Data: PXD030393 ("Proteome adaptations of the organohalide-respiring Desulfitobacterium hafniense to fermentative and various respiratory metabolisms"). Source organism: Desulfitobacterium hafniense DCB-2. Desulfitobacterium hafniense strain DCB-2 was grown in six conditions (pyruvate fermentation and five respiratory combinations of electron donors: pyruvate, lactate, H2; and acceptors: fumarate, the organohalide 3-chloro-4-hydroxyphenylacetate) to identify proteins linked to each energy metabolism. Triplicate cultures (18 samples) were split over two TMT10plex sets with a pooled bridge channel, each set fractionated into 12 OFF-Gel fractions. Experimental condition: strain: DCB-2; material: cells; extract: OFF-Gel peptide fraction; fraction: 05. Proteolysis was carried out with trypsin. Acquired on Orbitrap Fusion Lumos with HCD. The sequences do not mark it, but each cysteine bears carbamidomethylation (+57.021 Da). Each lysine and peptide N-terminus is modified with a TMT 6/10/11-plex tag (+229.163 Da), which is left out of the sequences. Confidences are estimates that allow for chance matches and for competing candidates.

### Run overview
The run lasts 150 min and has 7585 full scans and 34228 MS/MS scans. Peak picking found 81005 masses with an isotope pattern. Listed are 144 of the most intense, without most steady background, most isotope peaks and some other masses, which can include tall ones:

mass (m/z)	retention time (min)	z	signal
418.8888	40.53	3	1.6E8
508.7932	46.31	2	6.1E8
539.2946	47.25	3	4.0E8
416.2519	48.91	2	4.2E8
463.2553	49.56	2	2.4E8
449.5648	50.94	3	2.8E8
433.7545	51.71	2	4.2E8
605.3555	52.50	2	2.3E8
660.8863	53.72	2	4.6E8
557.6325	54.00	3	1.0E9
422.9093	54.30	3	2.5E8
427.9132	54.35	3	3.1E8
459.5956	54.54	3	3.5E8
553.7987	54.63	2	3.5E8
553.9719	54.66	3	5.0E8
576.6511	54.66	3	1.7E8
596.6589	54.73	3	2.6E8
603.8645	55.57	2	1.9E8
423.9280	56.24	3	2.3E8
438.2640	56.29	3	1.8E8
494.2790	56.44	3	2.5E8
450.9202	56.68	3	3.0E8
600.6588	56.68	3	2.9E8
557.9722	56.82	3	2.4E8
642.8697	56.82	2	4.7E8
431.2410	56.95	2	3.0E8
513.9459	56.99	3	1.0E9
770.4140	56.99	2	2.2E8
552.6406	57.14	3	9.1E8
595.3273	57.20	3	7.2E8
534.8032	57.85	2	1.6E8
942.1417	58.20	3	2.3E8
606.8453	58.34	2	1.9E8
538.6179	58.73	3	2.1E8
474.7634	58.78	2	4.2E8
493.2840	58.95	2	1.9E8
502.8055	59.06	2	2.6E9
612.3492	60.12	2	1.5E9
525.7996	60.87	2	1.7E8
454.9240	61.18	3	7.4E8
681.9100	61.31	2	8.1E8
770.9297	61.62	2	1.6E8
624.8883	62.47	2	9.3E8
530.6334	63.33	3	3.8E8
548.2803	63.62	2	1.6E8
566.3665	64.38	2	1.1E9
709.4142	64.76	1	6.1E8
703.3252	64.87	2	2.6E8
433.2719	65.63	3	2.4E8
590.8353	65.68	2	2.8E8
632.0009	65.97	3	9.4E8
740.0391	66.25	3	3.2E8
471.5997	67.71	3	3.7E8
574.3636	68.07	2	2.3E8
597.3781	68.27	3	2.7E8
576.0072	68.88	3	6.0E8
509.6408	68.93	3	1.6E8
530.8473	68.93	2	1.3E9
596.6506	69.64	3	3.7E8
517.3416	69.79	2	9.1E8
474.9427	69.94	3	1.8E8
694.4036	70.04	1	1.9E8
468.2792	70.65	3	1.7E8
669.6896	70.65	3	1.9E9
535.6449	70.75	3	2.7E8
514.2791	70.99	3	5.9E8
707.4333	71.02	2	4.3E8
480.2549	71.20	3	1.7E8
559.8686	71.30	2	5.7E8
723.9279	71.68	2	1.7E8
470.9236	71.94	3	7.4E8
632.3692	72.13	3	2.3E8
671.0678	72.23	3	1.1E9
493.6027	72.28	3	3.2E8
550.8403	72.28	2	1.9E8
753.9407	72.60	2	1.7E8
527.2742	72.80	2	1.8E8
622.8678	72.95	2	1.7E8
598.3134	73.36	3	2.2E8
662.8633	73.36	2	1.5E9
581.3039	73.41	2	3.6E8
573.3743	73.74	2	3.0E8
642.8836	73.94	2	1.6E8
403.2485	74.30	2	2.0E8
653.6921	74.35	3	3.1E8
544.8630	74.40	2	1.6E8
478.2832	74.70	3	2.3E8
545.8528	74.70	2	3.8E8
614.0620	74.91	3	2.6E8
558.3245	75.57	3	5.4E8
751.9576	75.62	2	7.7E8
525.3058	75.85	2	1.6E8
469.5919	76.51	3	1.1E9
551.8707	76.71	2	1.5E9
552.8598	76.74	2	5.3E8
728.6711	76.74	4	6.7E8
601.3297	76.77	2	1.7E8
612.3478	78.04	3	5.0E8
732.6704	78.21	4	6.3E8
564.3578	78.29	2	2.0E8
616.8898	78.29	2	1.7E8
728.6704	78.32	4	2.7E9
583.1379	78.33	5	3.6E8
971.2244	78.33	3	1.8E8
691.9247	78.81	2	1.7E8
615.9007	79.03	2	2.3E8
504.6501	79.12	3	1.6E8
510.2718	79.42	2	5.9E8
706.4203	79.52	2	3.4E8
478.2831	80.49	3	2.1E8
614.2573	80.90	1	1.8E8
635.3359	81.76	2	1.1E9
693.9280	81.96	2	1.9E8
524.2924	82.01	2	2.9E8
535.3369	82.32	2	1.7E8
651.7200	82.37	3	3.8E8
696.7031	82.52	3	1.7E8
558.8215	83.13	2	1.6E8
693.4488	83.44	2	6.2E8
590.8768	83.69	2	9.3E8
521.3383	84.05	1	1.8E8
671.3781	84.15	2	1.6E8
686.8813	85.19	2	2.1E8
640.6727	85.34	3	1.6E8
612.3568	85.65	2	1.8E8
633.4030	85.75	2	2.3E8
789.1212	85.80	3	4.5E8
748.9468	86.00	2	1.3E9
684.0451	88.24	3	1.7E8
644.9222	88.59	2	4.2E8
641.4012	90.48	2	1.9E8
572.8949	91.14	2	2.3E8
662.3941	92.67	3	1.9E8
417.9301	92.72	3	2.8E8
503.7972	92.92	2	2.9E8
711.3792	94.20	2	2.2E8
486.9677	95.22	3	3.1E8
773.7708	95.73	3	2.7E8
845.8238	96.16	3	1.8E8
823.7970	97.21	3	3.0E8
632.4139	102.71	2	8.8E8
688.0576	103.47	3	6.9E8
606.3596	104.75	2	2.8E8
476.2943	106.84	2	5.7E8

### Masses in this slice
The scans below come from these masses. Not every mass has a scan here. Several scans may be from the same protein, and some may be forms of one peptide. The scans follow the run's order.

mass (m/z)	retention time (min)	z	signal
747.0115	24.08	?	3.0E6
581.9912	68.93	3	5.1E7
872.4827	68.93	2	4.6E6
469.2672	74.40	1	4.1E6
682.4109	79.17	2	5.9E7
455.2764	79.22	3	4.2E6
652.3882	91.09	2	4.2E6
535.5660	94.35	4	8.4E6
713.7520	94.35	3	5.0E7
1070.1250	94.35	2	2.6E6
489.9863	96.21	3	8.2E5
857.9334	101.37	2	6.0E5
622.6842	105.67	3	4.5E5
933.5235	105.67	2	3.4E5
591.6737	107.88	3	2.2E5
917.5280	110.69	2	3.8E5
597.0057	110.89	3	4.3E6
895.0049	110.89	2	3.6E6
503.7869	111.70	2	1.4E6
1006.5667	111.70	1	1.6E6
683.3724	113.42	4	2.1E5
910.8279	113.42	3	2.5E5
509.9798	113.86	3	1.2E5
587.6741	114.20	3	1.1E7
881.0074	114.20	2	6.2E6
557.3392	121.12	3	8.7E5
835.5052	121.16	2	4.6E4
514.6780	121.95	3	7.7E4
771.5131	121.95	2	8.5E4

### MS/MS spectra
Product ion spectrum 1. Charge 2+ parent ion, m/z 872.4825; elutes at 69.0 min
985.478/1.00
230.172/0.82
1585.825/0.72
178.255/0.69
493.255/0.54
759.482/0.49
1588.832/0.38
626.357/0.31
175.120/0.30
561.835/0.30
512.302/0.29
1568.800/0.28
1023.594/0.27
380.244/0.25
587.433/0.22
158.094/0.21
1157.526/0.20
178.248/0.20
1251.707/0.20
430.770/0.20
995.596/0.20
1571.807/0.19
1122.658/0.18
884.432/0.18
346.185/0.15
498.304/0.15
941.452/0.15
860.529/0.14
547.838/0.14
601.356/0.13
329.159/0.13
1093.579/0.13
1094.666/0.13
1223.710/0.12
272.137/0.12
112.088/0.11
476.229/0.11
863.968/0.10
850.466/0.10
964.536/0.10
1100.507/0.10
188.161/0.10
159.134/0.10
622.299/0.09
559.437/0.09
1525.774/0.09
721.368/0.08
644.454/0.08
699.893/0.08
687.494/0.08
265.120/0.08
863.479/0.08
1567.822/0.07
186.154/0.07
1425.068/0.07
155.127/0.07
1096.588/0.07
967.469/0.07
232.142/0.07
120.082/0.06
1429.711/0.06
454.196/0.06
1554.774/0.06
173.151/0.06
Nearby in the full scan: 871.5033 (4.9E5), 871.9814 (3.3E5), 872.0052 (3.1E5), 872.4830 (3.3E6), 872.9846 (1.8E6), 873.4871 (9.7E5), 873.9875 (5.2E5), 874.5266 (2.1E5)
Likeliest peptide: KGDTYVEFGGGR (secure, 99%)
Peak annotations:
| m/z | ion |
|---|---|
| 985.478 | y9 |
| 230.172 | tag ion |
| 493.255 | y5 |
| 759.482 | b3 |
| 626.357 | b7++ |
| 175.120 | y1 |
| 561.835 | b6++ |
| 1023.594 | b5 |
| 587.433 | b1 |
| 158.094 | y1-NH3 |
| 1157.526 | y11 |
| 1251.707 | b7 |
| 995.596 | a5 |
| 1122.658 | b6 |
| 884.432 | y8 |
| 346.185 | y4 |
| 860.529 | b4 |
| 329.159 | y4-NH3 |
| 1094.666 | a6 |
| 1223.710 | a7 |
| 272.137 | y3-NH3 |
| 112.088 | imm R-NH3 |
| 476.229 | y5-NH3 |
| 863.968 | precursor-NH3++ |
| 1100.507 | y10 |
| 622.299 | y6 |
| 559.437 | a1 |
| 721.368 | y7 |
| 644.454 | b2 |
| 699.893 | b8++ |
| 265.120 | TY internal |
| 863.479 | precursor-H2O++ |
| 967.469 | y9-H2O |
| 232.142 | y2 |
| 120.082 | imm F |

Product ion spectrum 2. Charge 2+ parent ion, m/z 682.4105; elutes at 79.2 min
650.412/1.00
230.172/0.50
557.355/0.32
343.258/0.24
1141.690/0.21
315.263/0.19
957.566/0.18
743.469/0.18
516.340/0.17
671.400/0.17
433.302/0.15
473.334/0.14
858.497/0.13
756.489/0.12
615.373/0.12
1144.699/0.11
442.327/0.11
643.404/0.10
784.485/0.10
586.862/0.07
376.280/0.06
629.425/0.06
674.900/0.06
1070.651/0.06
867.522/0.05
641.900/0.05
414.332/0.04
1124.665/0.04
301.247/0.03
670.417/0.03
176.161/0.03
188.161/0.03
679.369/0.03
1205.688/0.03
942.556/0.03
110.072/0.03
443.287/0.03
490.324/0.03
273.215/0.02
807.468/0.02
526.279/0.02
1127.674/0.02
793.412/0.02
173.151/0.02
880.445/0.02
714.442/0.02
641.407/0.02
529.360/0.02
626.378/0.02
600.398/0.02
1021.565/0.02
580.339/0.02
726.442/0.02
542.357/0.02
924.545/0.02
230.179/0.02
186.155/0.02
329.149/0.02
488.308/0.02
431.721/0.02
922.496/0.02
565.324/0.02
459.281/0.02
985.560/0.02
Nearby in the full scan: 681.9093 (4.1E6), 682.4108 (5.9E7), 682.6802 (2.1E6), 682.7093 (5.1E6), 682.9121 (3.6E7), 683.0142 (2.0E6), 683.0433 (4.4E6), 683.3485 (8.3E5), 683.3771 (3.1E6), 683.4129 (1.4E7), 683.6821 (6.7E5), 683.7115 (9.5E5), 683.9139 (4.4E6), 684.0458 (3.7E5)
Likeliest peptide: IVDNLM[Oxidation]GK (secure, 99%)
Peak annotations:
| m/z | ion |
|---|---|
| 650.412 | precursor-CH4SO++ |
| 230.172 | tag ion |
| 557.355 | b3 |
| 343.258 | b1 |
| 315.263 | a1 |
| 957.566 | y7-CH4SO |
| 743.469 | y5-CH4SO |
| 516.340 | y3-CH4SO |
| 671.400 | b4 |
| 433.302 | y2 |
| 858.497 | y6-CH4SO |
| 756.489 | a5 |
| 442.327 | b2 |
| 643.404 | a4 |
| 784.485 | b5 |
| 376.280 | y1 |
| 629.425 | y4-CH4SO |
| 867.522 | b6-CH4SO |
| 414.332 | a2 |
| 807.468 | y5 |
| 529.360 | a3 |
| 1021.565 | y7 |
| 580.339 | y3 |
| 924.545 | b7-CH4SO |
| 329.149 | VDN internal |
| 922.496 | y6 |

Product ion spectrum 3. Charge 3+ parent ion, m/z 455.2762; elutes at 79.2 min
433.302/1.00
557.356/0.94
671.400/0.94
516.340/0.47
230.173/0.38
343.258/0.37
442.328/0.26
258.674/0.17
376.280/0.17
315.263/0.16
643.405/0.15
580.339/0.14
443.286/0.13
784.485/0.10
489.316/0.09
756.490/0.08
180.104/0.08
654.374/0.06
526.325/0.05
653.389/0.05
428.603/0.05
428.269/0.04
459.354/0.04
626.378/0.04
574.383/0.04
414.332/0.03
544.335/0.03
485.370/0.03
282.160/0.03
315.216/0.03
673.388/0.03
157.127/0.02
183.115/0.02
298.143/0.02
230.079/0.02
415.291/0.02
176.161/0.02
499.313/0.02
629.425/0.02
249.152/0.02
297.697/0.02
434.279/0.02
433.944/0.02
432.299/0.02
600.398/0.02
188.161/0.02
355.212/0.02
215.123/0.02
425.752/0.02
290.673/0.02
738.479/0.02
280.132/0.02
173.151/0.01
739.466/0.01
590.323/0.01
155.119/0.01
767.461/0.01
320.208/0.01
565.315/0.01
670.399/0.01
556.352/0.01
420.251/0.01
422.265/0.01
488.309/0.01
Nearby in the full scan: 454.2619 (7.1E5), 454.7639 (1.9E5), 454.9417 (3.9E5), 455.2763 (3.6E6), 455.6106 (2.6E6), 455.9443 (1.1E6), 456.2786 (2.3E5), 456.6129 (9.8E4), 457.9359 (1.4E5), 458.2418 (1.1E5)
Same neutral mass as scan 2, at another charge and at about the same time. Recurring here: scan 2's b1, b2, b3, b4, b5, y1, y2 and y3.
Likeliest peptide: IVDNLM[Oxidation]GK (secure, 99%)
Peak annotations:
| m/z | ion |
|---|---|
| 433.302 | y2 |
| 557.356 | b3 |
| 671.400 | b4 |
| 516.340 | y3-CH4SO |
| 230.173 | tag ion |
| 343.258 | b1 |
| 442.328 | b2 |
| 258.674 | y3-CH4SO++ |
| 376.280 | y1 |
| 315.263 | a1 |
| 643.405 | a4 |
| 580.339 | y3 |
| 784.485 | b5 |
| 756.490 | a5 |
| 654.374 | b4-NH3 |
| 653.389 | b4-H2O |
| 414.332 | a2 |
| 282.160 | y3-NH3++ |
| 230.079 | DN internal |
| 415.291 | y2-H2O |
| 629.425 | y4-CH4SO |
| 434.279 | precursor-CH4SO+++ iso1 |
| 433.944 | precursor-CH4SO+++ |
| 290.673 | y3++ |
| 767.461 | b5-NH3 |

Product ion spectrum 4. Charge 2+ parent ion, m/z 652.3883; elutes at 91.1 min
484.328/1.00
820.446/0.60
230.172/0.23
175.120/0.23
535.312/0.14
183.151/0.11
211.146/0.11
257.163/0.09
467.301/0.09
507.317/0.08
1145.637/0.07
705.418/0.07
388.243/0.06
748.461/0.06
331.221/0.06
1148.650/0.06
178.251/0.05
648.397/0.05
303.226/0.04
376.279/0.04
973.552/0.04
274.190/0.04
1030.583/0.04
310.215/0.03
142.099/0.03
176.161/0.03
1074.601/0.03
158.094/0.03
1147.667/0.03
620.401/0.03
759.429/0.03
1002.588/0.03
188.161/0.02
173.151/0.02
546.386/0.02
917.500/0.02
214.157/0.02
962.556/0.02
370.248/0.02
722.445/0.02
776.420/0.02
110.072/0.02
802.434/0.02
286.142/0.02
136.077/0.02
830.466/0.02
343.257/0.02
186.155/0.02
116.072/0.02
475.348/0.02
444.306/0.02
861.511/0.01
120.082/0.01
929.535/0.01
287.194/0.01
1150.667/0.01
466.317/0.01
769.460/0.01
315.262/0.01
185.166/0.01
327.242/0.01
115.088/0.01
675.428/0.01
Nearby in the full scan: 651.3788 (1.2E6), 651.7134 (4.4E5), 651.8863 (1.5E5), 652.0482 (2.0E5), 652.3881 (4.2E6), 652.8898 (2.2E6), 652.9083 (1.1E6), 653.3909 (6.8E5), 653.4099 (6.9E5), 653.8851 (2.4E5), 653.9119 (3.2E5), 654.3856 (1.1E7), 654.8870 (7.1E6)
Likeliest peptide: TGFLGDPIVR (secure, 99%)
Peak annotations:
| m/z | ion |
|---|---|
| 484.328 | y4 |
| 820.446 | b6 |
| 230.172 | tag ion |
| 175.120 | y1 |
| 535.312 | b3 |
| 183.151 | PI-CO internal |
| 211.146 | PI internal |
| 257.163 | y2-NH3 |
| 467.301 | y4-NH3 |
| 507.317 | a3 |
| 705.418 | b5 |
| 388.243 | b2 |
| 331.221 | b1 |
| 648.397 | b4 |
| 303.226 | a1 |
| 973.552 | y9 |
| 274.190 | y2 |
| 1030.583 | b8 |
| 310.215 | PIV internal |
| 158.094 | y1-NH3 |
| 620.401 | a4 |
| 1002.588 | a8 |
| 917.500 | b7 |
| 370.248 | y3-NH3 |
| 802.434 | b6-H2O |
| 286.142 | LGD internal |
| 120.082 | imm F |
| 466.317 | y4-H2O |
| 769.460 | y7 |

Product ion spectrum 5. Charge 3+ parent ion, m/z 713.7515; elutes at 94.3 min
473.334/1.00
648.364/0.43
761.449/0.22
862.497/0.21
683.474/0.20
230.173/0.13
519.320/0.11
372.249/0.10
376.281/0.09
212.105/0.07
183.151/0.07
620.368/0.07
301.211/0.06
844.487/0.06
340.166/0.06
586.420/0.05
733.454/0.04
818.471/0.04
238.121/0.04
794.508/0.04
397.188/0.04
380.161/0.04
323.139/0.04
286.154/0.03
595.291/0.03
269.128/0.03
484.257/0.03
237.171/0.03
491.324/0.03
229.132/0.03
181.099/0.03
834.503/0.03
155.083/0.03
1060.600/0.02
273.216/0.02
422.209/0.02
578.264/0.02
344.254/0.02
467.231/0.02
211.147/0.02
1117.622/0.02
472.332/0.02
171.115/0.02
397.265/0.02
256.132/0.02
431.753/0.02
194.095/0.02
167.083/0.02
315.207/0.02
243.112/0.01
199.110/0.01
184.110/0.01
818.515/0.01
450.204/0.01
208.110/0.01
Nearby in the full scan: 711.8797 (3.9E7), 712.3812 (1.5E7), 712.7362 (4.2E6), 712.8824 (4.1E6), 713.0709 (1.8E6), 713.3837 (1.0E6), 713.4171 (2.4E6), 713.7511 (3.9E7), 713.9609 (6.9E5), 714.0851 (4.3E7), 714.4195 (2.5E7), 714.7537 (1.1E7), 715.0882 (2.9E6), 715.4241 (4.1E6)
Likeliest peptide: AAFEITPTGPNQPIPK (secure, 99%)
Peak annotations:
| m/z | ion |
|---|---|
| 473.334 | y2 |
| 648.364 | b4 |
| 761.449 | b5 |
| 862.497 | b6 |
| 683.474 | y4 |
| 230.173 | tag ion |
| 519.320 | b3 |
| 372.249 | b2 |
| 376.281 | y1 |
| 212.105 | PN internal |
| 183.151 | PI-CO internal |
| 620.368 | a4 |
| 301.211 | b1 |
| 844.487 | b6-H2O |
| 340.166 | PNQ internal |
| 586.420 | y3 |
| 733.454 | a5 |
| 238.121 | PTG-H2O internal |
| 794.508 | y5-NH3 |
| 397.188 | GPNQ internal |
| 595.291 | PTGPNQ internal |
| 269.128 | GPN internal |
| 237.171 | y2++ |
| 491.324 | a3 |
| 181.099 | TP-H2O internal |
| 834.503 | a6 |
| 155.083 | GP internal |
| 1060.600 | b8 |
| 273.216 | a1 |
| 344.254 | a2 |
| 467.231 | PTGPN internal |
| 211.147 | PI internal |
| 1117.622 | b9 |
| 171.115 | TP-CO internal |
| 256.132 | PTG internal |
| 243.112 | NQ internal |
| 199.110 | TP internal |
| 184.110 | PN-CO internal |

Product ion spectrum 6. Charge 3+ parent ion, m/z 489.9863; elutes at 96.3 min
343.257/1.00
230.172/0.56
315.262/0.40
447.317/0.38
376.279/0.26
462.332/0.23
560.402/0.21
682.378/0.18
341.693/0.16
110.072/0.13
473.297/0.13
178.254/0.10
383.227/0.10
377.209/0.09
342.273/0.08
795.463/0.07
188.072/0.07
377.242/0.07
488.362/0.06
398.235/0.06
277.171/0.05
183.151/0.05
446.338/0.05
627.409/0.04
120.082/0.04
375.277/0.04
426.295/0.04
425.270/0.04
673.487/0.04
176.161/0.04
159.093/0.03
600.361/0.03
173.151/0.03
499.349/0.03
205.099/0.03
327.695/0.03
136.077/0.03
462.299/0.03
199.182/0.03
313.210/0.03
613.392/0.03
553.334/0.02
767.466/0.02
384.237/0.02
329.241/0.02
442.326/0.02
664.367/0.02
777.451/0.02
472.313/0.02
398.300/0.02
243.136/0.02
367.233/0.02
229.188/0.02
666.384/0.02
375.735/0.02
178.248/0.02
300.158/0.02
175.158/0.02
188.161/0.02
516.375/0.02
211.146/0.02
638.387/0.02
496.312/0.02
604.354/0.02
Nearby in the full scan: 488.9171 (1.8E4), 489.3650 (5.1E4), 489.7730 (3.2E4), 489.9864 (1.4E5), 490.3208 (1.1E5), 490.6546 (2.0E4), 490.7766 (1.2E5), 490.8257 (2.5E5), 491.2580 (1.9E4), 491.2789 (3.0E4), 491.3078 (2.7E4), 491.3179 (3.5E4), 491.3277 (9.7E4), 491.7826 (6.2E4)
Likeliest peptide: H[Oxidation]IGELLLAK (favoured, 75%); alternatively something else (outside chance, 25%)
Peak annotations:
| m/z | ion |
|---|---|
| 230.172 | tag ion |
| 447.317 | y2 |
| 376.279 | y1 |
| 560.402 | y3 |
| 682.378 | b4 |
| 341.693 | b4++ |
| 110.072 | imm H |
| 383.227 | b1 |
| 795.463 | b5 |
| 398.235 | b5++ |
| 277.171 | b3++ |
| 673.487 | y4 |
| 553.334 | b3 |
| 767.466 | a5 |
| 664.367 | b4-H2O |
| 777.451 | b5-H2O |
| 300.158 | IGE internal |
| 496.312 | b2 |

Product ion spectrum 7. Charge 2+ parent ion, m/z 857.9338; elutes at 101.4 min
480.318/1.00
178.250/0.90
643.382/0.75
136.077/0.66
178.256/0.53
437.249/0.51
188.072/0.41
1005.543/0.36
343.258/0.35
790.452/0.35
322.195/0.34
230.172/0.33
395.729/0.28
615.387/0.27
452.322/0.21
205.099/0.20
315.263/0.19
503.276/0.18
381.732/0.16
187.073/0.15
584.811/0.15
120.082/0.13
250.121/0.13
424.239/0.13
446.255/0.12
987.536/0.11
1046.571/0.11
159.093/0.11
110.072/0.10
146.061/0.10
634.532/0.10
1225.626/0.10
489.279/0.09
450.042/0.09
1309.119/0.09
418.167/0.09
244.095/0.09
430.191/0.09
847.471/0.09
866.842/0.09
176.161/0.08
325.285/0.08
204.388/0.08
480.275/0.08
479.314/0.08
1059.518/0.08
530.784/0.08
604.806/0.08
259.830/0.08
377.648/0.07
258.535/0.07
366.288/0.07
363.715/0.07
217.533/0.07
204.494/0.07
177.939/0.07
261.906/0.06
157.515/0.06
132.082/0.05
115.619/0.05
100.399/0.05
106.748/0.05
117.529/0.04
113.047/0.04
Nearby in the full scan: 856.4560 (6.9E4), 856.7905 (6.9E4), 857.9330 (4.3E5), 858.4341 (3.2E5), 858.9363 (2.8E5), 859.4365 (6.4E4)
Likeliest peptide: IHYFTNYGEGVW (secure, 99%)
Peak annotations:
| m/z | ion |
|---|---|
| 480.318 | b2 |
| 643.382 | b3 |
| 136.077 | imm Y |
| 1005.543 | b6 |
| 343.258 | b1 |
| 790.452 | b4 |
| 230.172 | tag ion |
| 615.387 | a3 |
| 452.322 | a2 |
| 205.099 | y1 |
| 315.263 | a1 |
| 503.276 | b6++ |
| 187.073 | GE internal |
| 584.811 | b7++ |
| 120.082 | imm F |
| 987.536 | b6-H2O |
| 159.093 | imm W |
| 110.072 | imm H |
| 1225.626 | b8 |
| 244.095 | GEG internal |
| 604.806 | b8-NH3++ |

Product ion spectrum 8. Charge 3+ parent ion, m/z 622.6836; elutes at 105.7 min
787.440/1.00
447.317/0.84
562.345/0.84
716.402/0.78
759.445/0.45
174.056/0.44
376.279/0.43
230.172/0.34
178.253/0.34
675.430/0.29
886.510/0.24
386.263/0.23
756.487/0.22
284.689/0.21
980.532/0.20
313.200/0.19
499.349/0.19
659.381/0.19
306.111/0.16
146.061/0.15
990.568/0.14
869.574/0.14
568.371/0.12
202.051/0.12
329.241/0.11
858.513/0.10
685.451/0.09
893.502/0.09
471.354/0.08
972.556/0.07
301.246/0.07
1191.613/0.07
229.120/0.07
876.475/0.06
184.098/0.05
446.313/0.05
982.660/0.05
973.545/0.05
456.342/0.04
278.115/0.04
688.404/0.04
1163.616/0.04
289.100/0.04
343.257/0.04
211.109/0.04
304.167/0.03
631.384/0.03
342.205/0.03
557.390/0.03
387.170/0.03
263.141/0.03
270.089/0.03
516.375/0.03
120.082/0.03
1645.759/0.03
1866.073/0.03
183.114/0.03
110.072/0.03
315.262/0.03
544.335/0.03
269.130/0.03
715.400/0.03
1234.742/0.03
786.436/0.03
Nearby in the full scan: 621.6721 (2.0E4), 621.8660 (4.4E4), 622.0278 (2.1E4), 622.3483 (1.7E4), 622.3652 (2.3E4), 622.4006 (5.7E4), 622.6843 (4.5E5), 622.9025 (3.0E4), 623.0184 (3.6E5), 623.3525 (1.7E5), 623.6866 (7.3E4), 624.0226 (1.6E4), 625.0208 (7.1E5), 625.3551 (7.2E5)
Likeliest peptide: VGLCGAVSW[Dioxidation]LDAK (probable, 90%)
Peak annotations:
| m/z | ion |
|---|---|
| 787.440 | b6 |
| 447.317 | y2 |
| 562.345 | y3 |
| 716.402 | b5 |
| 759.445 | a6 |
| 376.279 | y1 |
| 230.172 | tag ion |
| 675.430 | y4 |
| 886.510 | b7 |
| 386.263 | b2 |
| 980.532 | y6 |
| 499.349 | b3 |
| 659.381 | b4 |
| 306.111 | SW[Dioxidation] internal |
| 329.241 | b1 |
| 858.513 | a7 |
| 893.502 | y5 |
| 471.354 | a3 |
| 301.246 | a1 |
| 1191.613 | b9 |
| 229.120 | LD internal |
| 876.475 | y5-NH3 |
| 973.545 | b8 |
| 278.115 | SW[Dioxidation]-CO internal |
| 688.404 | a5 |
| 1163.616 | a9 |
| 289.100 | CGA internal |
| 631.384 | a4 |
| 544.335 | y3-H2O |

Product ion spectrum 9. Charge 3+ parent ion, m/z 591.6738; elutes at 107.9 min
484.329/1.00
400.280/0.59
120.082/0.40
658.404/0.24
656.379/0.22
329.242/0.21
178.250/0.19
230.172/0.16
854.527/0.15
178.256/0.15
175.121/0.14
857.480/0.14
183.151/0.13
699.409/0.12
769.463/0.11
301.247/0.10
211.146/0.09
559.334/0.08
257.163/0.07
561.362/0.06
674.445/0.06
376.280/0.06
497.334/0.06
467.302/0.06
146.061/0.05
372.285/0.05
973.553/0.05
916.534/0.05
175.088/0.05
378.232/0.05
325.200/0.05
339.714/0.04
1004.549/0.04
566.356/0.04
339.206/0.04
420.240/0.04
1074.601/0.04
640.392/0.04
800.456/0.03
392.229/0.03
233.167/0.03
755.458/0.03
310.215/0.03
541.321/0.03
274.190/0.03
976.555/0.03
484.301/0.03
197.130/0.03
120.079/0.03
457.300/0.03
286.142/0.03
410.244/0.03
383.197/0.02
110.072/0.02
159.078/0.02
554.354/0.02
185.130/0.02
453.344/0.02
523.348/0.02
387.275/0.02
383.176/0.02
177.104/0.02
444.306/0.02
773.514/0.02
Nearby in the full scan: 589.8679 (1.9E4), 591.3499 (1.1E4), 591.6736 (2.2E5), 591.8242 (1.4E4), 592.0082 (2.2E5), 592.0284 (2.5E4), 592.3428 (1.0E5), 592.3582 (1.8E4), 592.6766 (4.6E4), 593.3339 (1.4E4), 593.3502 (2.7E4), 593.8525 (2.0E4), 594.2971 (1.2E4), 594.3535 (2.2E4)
Compared with scan 4, this peptide measures about 469.24 Da heavier. Recurring here: that scan's y1, y2, y4, y7 and y9. Shifted by that mass: that scan's b1 to 800.456 (b5 here), b2 to 857.480 (b6 here), b3 to 1004.549 (b7 here).
Likeliest peptide: VAPW[Oxidation]TGFLGDPIVR (favoured, 75%); alternatively something else (outside chance, 25%)
Peak annotations:
| m/z | ion |
|---|---|
| 484.329 | y4 |
| 400.280 | b2 |
| 120.082 | imm F |
| 656.379 | y6 |
| 329.242 | b1 |
| 230.172 | tag ion |
| 175.121 | y1 |
| 857.480 | b6 |
| 183.151 | PI-CO internal |
| 699.409 | b4 |
| 769.463 | y7 |
| 301.247 | a1 |
| 211.146 | PI internal |
| 257.163 | y2-NH3 |
| 497.334 | b3 |
| 467.302 | y4-NH3 |
| 372.285 | a2 |
| 973.553 | y9 |
| 916.534 | y8 |
| 1004.549 | b7 |
| 1074.601 | y10 |
| 800.456 | b5 |
| 310.215 | PIV internal |
| 274.190 | y2 |
| 976.555 | a7 |
| 286.142 | LGD internal |
| 383.197 | LGDP internal |
| 159.078 | TG internal |
| 387.275 | y3 |

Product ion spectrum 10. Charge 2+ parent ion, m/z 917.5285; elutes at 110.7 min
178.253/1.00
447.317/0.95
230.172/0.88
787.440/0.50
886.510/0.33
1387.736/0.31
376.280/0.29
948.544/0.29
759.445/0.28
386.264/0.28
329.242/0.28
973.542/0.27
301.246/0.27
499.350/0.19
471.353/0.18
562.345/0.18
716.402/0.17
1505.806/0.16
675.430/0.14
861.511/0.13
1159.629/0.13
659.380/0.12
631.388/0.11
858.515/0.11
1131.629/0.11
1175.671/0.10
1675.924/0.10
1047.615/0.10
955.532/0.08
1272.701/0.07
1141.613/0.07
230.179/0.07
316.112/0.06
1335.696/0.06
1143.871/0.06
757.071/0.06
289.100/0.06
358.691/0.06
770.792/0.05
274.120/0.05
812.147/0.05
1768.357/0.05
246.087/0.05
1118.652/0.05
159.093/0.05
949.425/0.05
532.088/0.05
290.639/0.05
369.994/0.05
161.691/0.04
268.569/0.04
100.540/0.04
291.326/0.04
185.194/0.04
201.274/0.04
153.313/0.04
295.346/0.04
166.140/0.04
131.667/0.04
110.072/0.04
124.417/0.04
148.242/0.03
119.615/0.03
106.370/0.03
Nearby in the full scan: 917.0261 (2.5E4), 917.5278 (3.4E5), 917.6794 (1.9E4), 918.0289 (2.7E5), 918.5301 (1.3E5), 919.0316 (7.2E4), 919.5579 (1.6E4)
Relative to scan 8, the neutral mass is about 31.99 Da lighter. Recurring here: scan 8's b5, b6, b7, b8, y1, y2, y3 and y4. Shifted by that mass: that scan's b9 to 1159.629, y5 to 861.511, y6 to 948.544.
Likeliest peptide: VGLCGAVSWLDAK (secure, 99%)
Peak annotations:
| m/z | ion |
|---|---|
| 447.317 | y2 |
| 230.172 | tag ion |
| 787.440 | b6 |
| 886.510 | b7 |
| 1387.736 | b11 |
| 376.280 | y1 |
| 948.544 | y6 |
| 759.445 | a6 |
| 386.264 | b2 |
| 329.242 | b1 |
| 973.542 | b8 |
| 301.246 | a1 |
| 499.350 | b3 |
| 471.353 | a3 |
| 562.345 | y3 |
| 716.402 | b5 |
| 1505.806 | y12 |
| 675.430 | y4 |
| 861.511 | y5 |
| 1159.629 | b9 |
| 659.380 | b4 |
| 631.388 | a4 |
| 858.515 | a7 |
| 1131.629 | a9 |
| 1175.671 | y9 |
| 1047.615 | y7 |
| 955.532 | b8-H2O |
| 1272.701 | b10 |
| 1141.613 | b9-H2O |
| 1335.696 | y10 |
| 289.100 | CGA internal |
| 274.120 | SW internal |
| 1118.652 | y8 |
| 159.093 | imm W |

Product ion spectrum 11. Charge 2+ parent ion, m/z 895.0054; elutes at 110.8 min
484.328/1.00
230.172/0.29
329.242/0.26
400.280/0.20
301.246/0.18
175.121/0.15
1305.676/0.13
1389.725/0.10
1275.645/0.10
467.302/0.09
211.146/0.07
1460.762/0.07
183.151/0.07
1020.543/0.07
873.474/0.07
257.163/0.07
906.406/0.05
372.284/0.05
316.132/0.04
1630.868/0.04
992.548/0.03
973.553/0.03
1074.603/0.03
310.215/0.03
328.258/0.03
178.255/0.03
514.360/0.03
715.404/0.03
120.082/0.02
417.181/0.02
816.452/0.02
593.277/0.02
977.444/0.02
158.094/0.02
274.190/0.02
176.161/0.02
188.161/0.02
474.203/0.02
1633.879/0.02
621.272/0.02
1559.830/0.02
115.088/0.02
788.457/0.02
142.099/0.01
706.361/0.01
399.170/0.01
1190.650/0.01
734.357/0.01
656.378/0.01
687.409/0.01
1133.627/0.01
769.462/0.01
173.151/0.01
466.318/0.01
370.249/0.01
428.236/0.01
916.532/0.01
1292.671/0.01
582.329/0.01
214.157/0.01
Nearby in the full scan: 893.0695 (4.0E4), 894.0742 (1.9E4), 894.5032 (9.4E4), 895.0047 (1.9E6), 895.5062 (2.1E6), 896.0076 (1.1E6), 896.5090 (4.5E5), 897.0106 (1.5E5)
Against scan 4, this peptide measures about 485.23 Da heavier. The peaks in common include scan 4's y1, y2, y4, y7 and y9. Moved by the same mass: that scan's b1 to 816.452 (b5 here), b2 to 873.474 (b6 here), b3 to 1020.543 (b7 here), b4 to 1133.627 (b8 here), b5 to 1190.650 (b9 here).
Likeliest peptide: VAPW[Dioxidation]TGFLGDPIVR (probable, 90%)
Peak annotations:
| m/z | ion |
|---|---|
| 484.328 | y4 |
| 230.172 | tag ion |
| 329.242 | b1 |
| 400.280 | b2 |
| 301.246 | a1 |
| 175.121 | y1 |
| 1305.676 | b10 |
| 1389.725 | y12 |
| 1275.645 | y11-NH3 |
| 467.302 | y4-NH3 |
| 211.146 | PI internal |
| 1460.762 | y13 |
| 183.151 | PI-CO internal |
| 1020.543 | b7 |
| 873.474 | b6 |
| 257.163 | y2-NH3 |
| 372.284 | a2 |
| 316.132 | PW[Dioxidation] internal |
| 992.548 | a7 |
| 973.553 | y9 |
| 1074.603 | y10 |
| 310.215 | PIV internal |
| 715.404 | b4 |
| 120.082 | imm F |
| 417.181 | PW[Dioxidation]T internal |
| 816.452 | b5 |
| 158.094 | y1-NH3 |
| 274.190 | y2 |
| 474.203 | PW[Dioxidation]TG internal |
| 621.272 | PW[Dioxidation]TGF internal |
| 788.457 | a5 |
| 399.170 | PW[Dioxidation]T-H2O internal |
| 1190.650 | b9 |
| 734.357 | PW[Dioxidation]TGFL internal |
| 656.378 | y6 |
| 687.409 | a4 |
| 1133.627 | b8 |
| 769.462 | y7 |
| 466.318 | y4-H2O |
| 370.249 | y3-NH3 |
| 916.532 | y8 |
| 1292.671 | y11 |
| 582.329 | y5-NH3 |

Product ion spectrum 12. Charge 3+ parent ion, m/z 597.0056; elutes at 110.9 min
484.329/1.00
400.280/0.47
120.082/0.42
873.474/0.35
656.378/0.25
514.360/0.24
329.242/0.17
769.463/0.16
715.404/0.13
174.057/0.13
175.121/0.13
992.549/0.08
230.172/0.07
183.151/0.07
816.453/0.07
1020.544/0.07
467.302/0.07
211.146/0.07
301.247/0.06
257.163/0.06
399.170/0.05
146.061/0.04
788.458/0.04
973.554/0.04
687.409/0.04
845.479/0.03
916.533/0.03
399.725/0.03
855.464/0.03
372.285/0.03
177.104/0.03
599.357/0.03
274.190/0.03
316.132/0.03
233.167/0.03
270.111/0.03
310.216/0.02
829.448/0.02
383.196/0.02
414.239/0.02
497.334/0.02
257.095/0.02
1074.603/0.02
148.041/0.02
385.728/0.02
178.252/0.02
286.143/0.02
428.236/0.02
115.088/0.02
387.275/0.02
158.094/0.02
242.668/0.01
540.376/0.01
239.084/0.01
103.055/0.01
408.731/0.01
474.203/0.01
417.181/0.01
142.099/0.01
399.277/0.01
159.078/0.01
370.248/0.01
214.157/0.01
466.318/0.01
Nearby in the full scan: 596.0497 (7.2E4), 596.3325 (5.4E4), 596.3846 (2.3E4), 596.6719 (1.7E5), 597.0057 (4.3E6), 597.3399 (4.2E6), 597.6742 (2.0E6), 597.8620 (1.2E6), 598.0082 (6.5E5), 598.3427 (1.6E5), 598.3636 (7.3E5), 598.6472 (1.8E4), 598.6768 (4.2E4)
The same neutral mass as scan 11, in a different charge state and at about the same time. The peaks in common include scan 11's y1, y2, y4, y6, y7, y8, y9 and y10.
Likeliest peptide: VAPW[Dioxidation]TGFLGDPIVR (probable, 90%)
Peak annotations:
| m/z | ion |
|---|---|
| 484.329 | y4 |
| 400.280 | b2 |
| 120.082 | imm F |
| 873.474 | b6 |
| 656.378 | y6 |
| 329.242 | b1 |
| 769.463 | y7 |
| 715.404 | b4 |
| 175.121 | y1 |
| 992.549 | a7 |
| 230.172 | tag ion |
| 183.151 | PI-CO internal |
| 816.453 | b5 |
| 1020.544 | b7 |
| 467.302 | y4-NH3 |
| 211.146 | PI internal |
| 301.247 | a1 |
| 257.163 | y2-NH3 |
| 399.170 | PW[Dioxidation]T-H2O internal |
| 788.458 | a5 |
| 973.554 | y9 |
| 687.409 | a4 |
| 845.479 | a6 |
| 916.533 | y8 |
| 855.464 | b6-H2O |
| 372.285 | a2 |
| 599.357 | y5 |
| 274.190 | y2 |
| 316.132 | PW[Dioxidation] internal |
| 270.111 | GDP internal |
| 310.216 | PIV internal |
| 383.196 | LGDP internal |
| 497.334 | b3 |
| 1074.603 | y10 |
| 286.143 | LGD internal |
| 387.275 | y3 |
| 158.094 | y1-NH3 |
| 242.668 | y4++ |
| 474.203 | PW[Dioxidation]TG internal |
| 417.181 | PW[Dioxidation]T internal |
| 159.078 | TG internal |
| 370.248 | y3-NH3 |
| 466.318 | y4-H2O |

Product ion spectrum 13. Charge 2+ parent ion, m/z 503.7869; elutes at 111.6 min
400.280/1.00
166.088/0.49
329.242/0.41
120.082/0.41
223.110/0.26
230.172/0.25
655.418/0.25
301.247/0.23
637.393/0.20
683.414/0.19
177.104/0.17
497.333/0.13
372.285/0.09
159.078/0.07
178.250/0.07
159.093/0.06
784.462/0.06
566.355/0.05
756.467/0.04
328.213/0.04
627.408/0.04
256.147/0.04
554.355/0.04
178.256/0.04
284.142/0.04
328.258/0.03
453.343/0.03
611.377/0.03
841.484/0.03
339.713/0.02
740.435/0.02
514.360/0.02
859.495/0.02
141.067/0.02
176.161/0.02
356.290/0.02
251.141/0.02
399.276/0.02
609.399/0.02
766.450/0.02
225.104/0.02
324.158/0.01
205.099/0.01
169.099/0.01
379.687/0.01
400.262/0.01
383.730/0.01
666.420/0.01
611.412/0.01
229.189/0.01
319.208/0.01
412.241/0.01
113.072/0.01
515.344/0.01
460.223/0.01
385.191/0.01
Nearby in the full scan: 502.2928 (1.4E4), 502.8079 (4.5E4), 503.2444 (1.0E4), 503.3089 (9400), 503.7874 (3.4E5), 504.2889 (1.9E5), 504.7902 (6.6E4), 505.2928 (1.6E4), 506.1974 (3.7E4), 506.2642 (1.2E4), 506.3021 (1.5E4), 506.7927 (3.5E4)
Compared with scan 12, the neutral mass is about 782.44 Da lighter. The peaks in common include that scan's b1, b2 and b3.
Likeliest peptide: VAPWTGF (secure, 98%)
Peak annotations:
| m/z | ion |
|---|---|
| 400.280 | b2 |
| 166.088 | y1 |
| 329.242 | b1 |
| 120.082 | imm F |
| 223.110 | y2 |
| 230.172 | tag ion |
| 655.418 | a4 |
| 301.247 | a1 |
| 683.414 | b4 |
| 497.333 | b3 |
| 372.285 | a2 |
| 159.078 | TG internal |
| 159.093 | imm W |
| 784.462 | b5 |
| 756.467 | a5 |
| 256.147 | PW-CO internal |
| 284.142 | PW internal |
| 841.484 | b6 |
| 141.067 | TG-H2O internal |
| 766.450 | b5-H2O |
| 324.158 | y3 |
| 205.099 | y2-H2O |
| 169.099 | AP internal |
| 385.191 | PWT internal |

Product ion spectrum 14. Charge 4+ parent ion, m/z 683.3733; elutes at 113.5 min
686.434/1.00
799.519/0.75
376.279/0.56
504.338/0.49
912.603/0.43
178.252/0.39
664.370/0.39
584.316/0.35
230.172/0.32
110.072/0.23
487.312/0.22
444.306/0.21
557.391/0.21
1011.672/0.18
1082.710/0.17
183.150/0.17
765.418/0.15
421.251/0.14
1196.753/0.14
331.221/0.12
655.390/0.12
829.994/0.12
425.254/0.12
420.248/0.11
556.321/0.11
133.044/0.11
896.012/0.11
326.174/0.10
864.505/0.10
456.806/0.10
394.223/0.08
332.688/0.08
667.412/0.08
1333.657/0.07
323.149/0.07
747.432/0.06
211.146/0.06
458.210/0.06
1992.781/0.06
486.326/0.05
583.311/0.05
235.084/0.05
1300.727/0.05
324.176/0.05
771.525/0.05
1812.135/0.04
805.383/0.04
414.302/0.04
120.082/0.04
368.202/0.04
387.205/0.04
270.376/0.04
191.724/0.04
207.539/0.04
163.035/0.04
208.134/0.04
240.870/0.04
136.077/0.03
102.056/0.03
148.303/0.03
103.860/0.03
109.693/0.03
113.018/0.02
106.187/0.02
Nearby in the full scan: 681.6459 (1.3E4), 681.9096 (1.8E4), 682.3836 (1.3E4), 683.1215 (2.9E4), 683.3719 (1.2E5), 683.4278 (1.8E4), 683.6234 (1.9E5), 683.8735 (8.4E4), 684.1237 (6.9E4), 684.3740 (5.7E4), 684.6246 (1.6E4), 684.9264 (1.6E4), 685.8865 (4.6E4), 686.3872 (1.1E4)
Likeliest peptide: TILELLVANHPLDCM[Oxidation]TCQK (secure, 99%)
Peak annotations:
| m/z | ion |
|---|---|
| 686.434 | b4 |
| 799.519 | b5 |
| 376.279 | y1 |
| 504.338 | y2 |
| 912.603 | b6 |
| 664.370 | y3 |
| 230.172 | tag ion |
| 110.072 | imm H |
| 487.312 | y2-NH3 |
| 444.306 | b2 |
| 557.391 | b3 |
| 1011.672 | b7 |
| 1082.710 | b8 |
| 183.150 | PL-CO internal |
| 765.418 | y4 |
| 1196.753 | b9 |
| 331.221 | b1 |
| 829.994 | b13++ |
| 133.044 | imm C(cam) |
| 326.174 | PLD internal |
| 332.688 | y3++ |
| 667.412 | b10++ |
| 1333.657 | y9-CH4SO |
| 323.149 | ANH internal |
| 211.146 | PL internal |
| 486.326 | y2-H2O |
| 324.176 | y3-NH3++ |
| 771.525 | a5 |
| 102.056 | imm E |

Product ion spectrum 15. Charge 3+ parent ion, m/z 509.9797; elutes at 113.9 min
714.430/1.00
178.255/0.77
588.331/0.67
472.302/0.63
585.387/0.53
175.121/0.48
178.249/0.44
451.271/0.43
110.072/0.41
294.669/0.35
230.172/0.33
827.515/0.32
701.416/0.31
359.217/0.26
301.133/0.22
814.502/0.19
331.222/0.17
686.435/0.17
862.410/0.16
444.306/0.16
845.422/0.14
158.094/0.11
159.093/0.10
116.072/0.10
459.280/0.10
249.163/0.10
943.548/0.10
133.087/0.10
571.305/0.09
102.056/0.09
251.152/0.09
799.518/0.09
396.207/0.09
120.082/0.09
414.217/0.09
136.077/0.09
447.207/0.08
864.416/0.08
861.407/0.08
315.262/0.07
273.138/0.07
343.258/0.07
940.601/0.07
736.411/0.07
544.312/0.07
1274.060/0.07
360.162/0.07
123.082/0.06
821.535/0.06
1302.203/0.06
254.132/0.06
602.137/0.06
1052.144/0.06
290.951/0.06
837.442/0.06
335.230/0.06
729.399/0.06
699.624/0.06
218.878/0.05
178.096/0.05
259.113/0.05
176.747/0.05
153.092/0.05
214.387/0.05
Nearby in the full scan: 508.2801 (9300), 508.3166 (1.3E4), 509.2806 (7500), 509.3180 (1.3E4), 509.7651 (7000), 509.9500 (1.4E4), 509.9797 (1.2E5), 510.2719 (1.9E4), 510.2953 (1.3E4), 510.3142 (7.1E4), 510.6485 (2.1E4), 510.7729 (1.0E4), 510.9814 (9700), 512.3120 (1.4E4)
Likeliest peptide: EIIEILHYLR (secure, 99%)
Peak annotations:
| m/z | ion |
|---|---|
| 714.430 | b4 |
| 588.331 | y4 |
| 472.302 | b2 |
| 585.387 | b3 |
| 175.121 | y1 |
| 451.271 | y3 |
| 110.072 | imm H |
| 294.669 | y4++ |
| 230.172 | tag ion |
| 827.515 | b5 |
| 701.416 | y5 |
| 359.217 | b1 |
| 301.133 | HY internal |
| 814.502 | y6 |
| 331.222 | a1 |
| 686.435 | a4 |
| 444.306 | a2 |
| 158.094 | y1-NH3 |
| 943.548 | y7 |
| 571.305 | y4-NH3 |
| 102.056 | imm E |
| 251.152 | LH internal |
| 799.518 | a5 |
| 414.217 | LHY internal |
| 136.077 | imm Y |
| 273.138 | HY-CO internal |
| 940.601 | b6 |

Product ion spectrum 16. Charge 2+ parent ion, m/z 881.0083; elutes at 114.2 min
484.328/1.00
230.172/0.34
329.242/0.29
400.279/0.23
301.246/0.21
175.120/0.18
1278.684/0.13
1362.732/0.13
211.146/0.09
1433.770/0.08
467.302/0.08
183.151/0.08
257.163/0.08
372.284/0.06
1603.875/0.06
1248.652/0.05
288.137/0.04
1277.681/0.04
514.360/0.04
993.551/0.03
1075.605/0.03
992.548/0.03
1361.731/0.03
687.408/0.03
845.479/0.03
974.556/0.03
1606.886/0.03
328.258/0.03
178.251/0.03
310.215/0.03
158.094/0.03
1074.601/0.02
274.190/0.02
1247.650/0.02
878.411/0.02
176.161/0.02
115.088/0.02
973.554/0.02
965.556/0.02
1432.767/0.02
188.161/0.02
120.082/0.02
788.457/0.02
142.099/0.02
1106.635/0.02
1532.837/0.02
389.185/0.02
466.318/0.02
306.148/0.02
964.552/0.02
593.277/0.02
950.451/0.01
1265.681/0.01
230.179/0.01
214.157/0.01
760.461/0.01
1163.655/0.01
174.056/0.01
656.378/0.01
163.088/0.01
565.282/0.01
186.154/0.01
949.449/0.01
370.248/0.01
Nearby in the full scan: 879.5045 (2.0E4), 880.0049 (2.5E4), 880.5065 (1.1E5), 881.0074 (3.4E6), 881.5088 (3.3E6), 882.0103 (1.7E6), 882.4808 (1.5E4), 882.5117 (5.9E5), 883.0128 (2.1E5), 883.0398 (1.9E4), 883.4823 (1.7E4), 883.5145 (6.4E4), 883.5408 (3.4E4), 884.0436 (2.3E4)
Compared with scan 12, this peptide measures about 27.99 Da lighter. Shared peaks include scan 12's b1, b2, y1, y2, y4, y6, y9 and y10. Shifted by that mass: scan 12's b4 to 687.408, b5 to 788.457, b6 to 845.479, b7 to 992.548.
Likeliest peptide: VAPW[Trp->Kynurenin]TGFLGDPIVR (probable, 90%)
Peak annotations:
| m/z | ion |
|---|---|
| 484.328 | y4 |
| 230.172 | tag ion |
| 329.242 | b1 |
| 400.279 | b2 |
| 301.246 | a1 |
| 175.120 | y1 |
| 211.146 | PI internal |
| 467.302 | y4-NH3 |
| 183.151 | PI-CO internal |
| 257.163 | y2-NH3 |
| 372.284 | a2 |
| 288.137 | PW[Trp->Kynurenin] internal |
| 1277.681 | b10 |
| 993.551 | b7 iso1 |
| 992.548 | b7 |
| 1361.731 | y12 |
| 687.408 | b4 |
| 845.479 | b6 |
| 310.215 | PIV internal |
| 158.094 | y1-NH3 |
| 1074.601 | y10 |
| 274.190 | y2 |
| 1247.650 | y11-NH3 |
| 973.554 | y9 |
| 1432.767 | y13 |
| 120.082 | imm F |
| 788.457 | b5 |
| 389.185 | PW[Trp->Kynurenin]T internal |
| 466.318 | y4-H2O |
| 306.148 | TGF internal |
| 964.552 | a7 |
| 593.277 | PW[Trp->Kynurenin]TGF internal |
| 760.461 | a5 |
| 656.378 | y6 |
| 370.248 | y3-NH3 |

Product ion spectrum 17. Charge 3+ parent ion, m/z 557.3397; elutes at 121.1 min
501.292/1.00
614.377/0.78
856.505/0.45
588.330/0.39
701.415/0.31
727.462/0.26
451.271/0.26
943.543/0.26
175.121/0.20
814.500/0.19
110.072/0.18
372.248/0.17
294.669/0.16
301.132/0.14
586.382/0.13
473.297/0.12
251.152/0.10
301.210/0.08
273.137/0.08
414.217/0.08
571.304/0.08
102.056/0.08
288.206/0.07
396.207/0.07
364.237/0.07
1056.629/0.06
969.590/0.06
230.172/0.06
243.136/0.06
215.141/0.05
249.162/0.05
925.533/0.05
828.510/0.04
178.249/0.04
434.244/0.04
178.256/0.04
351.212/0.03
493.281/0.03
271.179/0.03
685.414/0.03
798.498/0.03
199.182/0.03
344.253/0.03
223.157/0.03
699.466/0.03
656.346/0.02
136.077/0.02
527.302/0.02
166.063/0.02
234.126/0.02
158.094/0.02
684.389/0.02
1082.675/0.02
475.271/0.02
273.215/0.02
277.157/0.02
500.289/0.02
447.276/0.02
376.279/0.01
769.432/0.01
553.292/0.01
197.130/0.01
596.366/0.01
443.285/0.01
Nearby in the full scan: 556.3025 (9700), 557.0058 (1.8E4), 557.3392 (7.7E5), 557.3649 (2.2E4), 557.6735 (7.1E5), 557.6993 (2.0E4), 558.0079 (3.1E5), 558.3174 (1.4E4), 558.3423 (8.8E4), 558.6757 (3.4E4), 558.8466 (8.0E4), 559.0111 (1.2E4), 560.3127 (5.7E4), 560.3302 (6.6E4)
Relative to scan 15, the neutral mass is about 142.08 Da heavier. Recurring here: that scan's y1, y3, y4, y4++, y5, y6 and y7. Shifted by that mass: scan 15's b1 to 501.292 (b3 here), b2 to 614.377 (b4 here), b3 to 727.462 (b5 here), b4 to 856.505 (b6 here), b5 to 969.590 (b7 here).
Likeliest peptide: AAEIIEILHYLR (secure, 99%)
Peak annotations:
| m/z | ion |
|---|---|
| 501.292 | b3 |
| 614.377 | b4 |
| 856.505 | b6 |
| 588.330 | y4 |
| 701.415 | y5 |
| 727.462 | b5 |
| 451.271 | y3 |
| 943.543 | y7 |
| 175.121 | y1 |
| 814.500 | y6 |
| 110.072 | imm H |
| 372.248 | b2 |
| 294.669 | y4++ |
| 301.132 | HY internal |
| 586.382 | a4 |
| 473.297 | a3 |
| 251.152 | LH internal |
| 301.210 | b1 |
| 273.137 | HY-CO internal |
| 414.217 | LHY internal |
| 571.304 | y4-NH3 |
| 102.056 | imm E |
| 288.206 | y2 |
| 364.237 | ILH internal |
| 1056.629 | y8 |
| 969.590 | b7 |
| 230.172 | tag ion |
| 243.136 | EI internal |
| 215.141 | EI-CO internal |
| 249.162 | YL-CO internal |
| 925.533 | y7-H2O |
| 828.510 | a6 |
| 434.244 | y3-NH3 |
| 351.212 | y5++ |
| 493.281 | EILH internal |
| 271.179 | y2-NH3 |
| 344.253 | a2 |
| 223.157 | LH-CO internal |
| 699.466 | a5 |
| 136.077 | imm Y |
| 527.302 | ILHY internal |
| 158.094 | y1-NH3 |
| 684.389 | y5-NH3 |
| 1082.675 | b8 |
| 273.215 | a1 |
| 277.157 | YL internal |
| 596.366 | b4-H2O |

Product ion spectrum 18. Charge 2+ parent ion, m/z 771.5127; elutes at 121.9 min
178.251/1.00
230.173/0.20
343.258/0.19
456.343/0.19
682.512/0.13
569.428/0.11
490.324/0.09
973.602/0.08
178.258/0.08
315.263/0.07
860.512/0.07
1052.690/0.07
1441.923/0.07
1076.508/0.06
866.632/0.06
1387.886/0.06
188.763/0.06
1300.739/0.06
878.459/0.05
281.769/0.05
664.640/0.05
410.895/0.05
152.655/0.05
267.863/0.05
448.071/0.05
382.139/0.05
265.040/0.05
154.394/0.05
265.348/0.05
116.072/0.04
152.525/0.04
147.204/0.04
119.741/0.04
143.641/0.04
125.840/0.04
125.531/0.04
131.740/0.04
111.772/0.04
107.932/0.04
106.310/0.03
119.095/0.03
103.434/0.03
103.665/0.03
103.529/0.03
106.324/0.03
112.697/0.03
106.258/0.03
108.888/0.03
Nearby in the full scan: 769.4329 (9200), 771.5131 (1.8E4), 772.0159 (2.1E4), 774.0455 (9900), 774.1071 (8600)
Likeliest peptide: LLLLALADNK (secure, 99%)
Peak annotations:
| m/z | ion |
|---|---|
| 230.173 | tag ion |
| 343.258 | b1 |
| 456.343 | b2 |
| 682.512 | b4 |
| 569.428 | b3 |
| 490.324 | y2 |
| 973.602 | y7 |
| 315.263 | a1 |
| 860.512 | y6 |
| 1052.690 | b8 |
| 866.632 | b6 |

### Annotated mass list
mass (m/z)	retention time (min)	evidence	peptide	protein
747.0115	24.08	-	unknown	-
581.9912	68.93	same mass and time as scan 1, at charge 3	KGDTYVEFGGGR	CO-methylating acetyl-CoA synthase (B8FXA2)
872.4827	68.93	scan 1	KGDTYVEFGGGR	CO-methylating acetyl-CoA synthase (B8FXA2)
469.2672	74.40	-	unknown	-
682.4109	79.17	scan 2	IVDNLM[Oxidation]GK	CO-methylating acetyl-CoA synthase (B8FXA2)
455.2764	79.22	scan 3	IVDNLM[Oxidation]GK	CO-methylating acetyl-CoA synthase (B8FXA2)
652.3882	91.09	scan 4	TGFLGDPIVR	CO-methylating acetyl-CoA synthase (B8FXA2)
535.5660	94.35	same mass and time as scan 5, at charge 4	AAFEITPTGPNQPIPK	CO-methylating acetyl-CoA synthase (B8FXA2)
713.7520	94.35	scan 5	AAFEITPTGPNQPIPK	CO-methylating acetyl-CoA synthase (B8FXA2)
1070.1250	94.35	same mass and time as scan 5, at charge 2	AAFEITPTGPNQPIPK	CO-methylating acetyl-CoA synthase (B8FXA2)
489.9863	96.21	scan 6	H[Oxidation]IGELLLAK (uncertain)	CO-methylating acetyl-CoA synthase (B8FXA2), if the peptide is right
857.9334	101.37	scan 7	IHYFTNYGEGVW	CO-methylating acetyl-CoA synthase (B8FXA2)
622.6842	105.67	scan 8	VGLCGAVSW[Dioxidation]LDAK	CO-methylating acetyl-CoA synthase (B8FXA2)
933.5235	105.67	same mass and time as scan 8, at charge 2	VGLCGAVSW[Dioxidation]LDAK	CO-methylating acetyl-CoA synthase (B8FXA2)
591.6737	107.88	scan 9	VAPW[Oxidation]TGFLGDPIVR (uncertain)	CO-methylating acetyl-CoA synthase (B8FXA2), if the peptide is right
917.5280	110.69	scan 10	VGLCGAVSWLDAK	CO-methylating acetyl-CoA synthase (B8FXA2)
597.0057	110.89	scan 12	VAPW[Dioxidation]TGFLGDPIVR	CO-methylating acetyl-CoA synthase (B8FXA2)
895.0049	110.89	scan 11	VAPW[Dioxidation]TGFLGDPIVR	CO-methylating acetyl-CoA synthase (B8FXA2)
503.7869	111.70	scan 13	VAPWTGF	CO-methylating acetyl-CoA synthase (B8FXA2)
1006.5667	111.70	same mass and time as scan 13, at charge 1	VAPWTGF	CO-methylating acetyl-CoA synthase (B8FXA2)
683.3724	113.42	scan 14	TILELLVANHPLDCM[Oxidation]TCQK	4Fe-4S ferredoxin, iron-sulphur binding, conserved site (B8FRN3)
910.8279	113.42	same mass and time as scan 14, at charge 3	TILELLVANHPLDCM[Oxidation]TCQK	4Fe-4S ferredoxin, iron-sulphur binding, conserved site (B8FRN3)
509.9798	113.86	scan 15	EIIEILHYLR	CO-methylating acetyl-CoA synthase (B8FXA2)
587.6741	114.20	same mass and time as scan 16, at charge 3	VAPW[Trp->Kynurenin]TGFLGDPIVR	CO-methylating acetyl-CoA synthase (B8FXA2)
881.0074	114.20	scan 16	VAPW[Trp->Kynurenin]TGFLGDPIVR	CO-methylating acetyl-CoA synthase (B8FXA2)
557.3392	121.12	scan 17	AAEIIEILHYLR	CO-methylating acetyl-CoA synthase (B8FXA2)
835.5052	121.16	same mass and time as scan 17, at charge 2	AAEIIEILHYLR	CO-methylating acetyl-CoA synthase (B8FXA2)
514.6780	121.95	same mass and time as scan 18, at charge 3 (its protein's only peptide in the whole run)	LLLLALADNK	GCN5-related N-acetyltransferase (B8FWA0) (rests on one peptide)
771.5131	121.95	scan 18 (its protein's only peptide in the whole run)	LLLLALADNK	GCN5-related N-acetyltransferase (B8FWA0) (rests on one peptide)

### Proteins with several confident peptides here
- Scans 1, 2, 3, 4, 5, 7, 8, 10, 11, 12, 13, 15, 16 and 17: 10 peptides of CO-methylating acetyl-CoA synthase (Dhaf_2797, B8FXA2). These scans cover residues 109-120, 126-139, 169-176, 332-343, 404-415 and 522-550 of its 726 residues. Scans 6 and 9 may belong here too.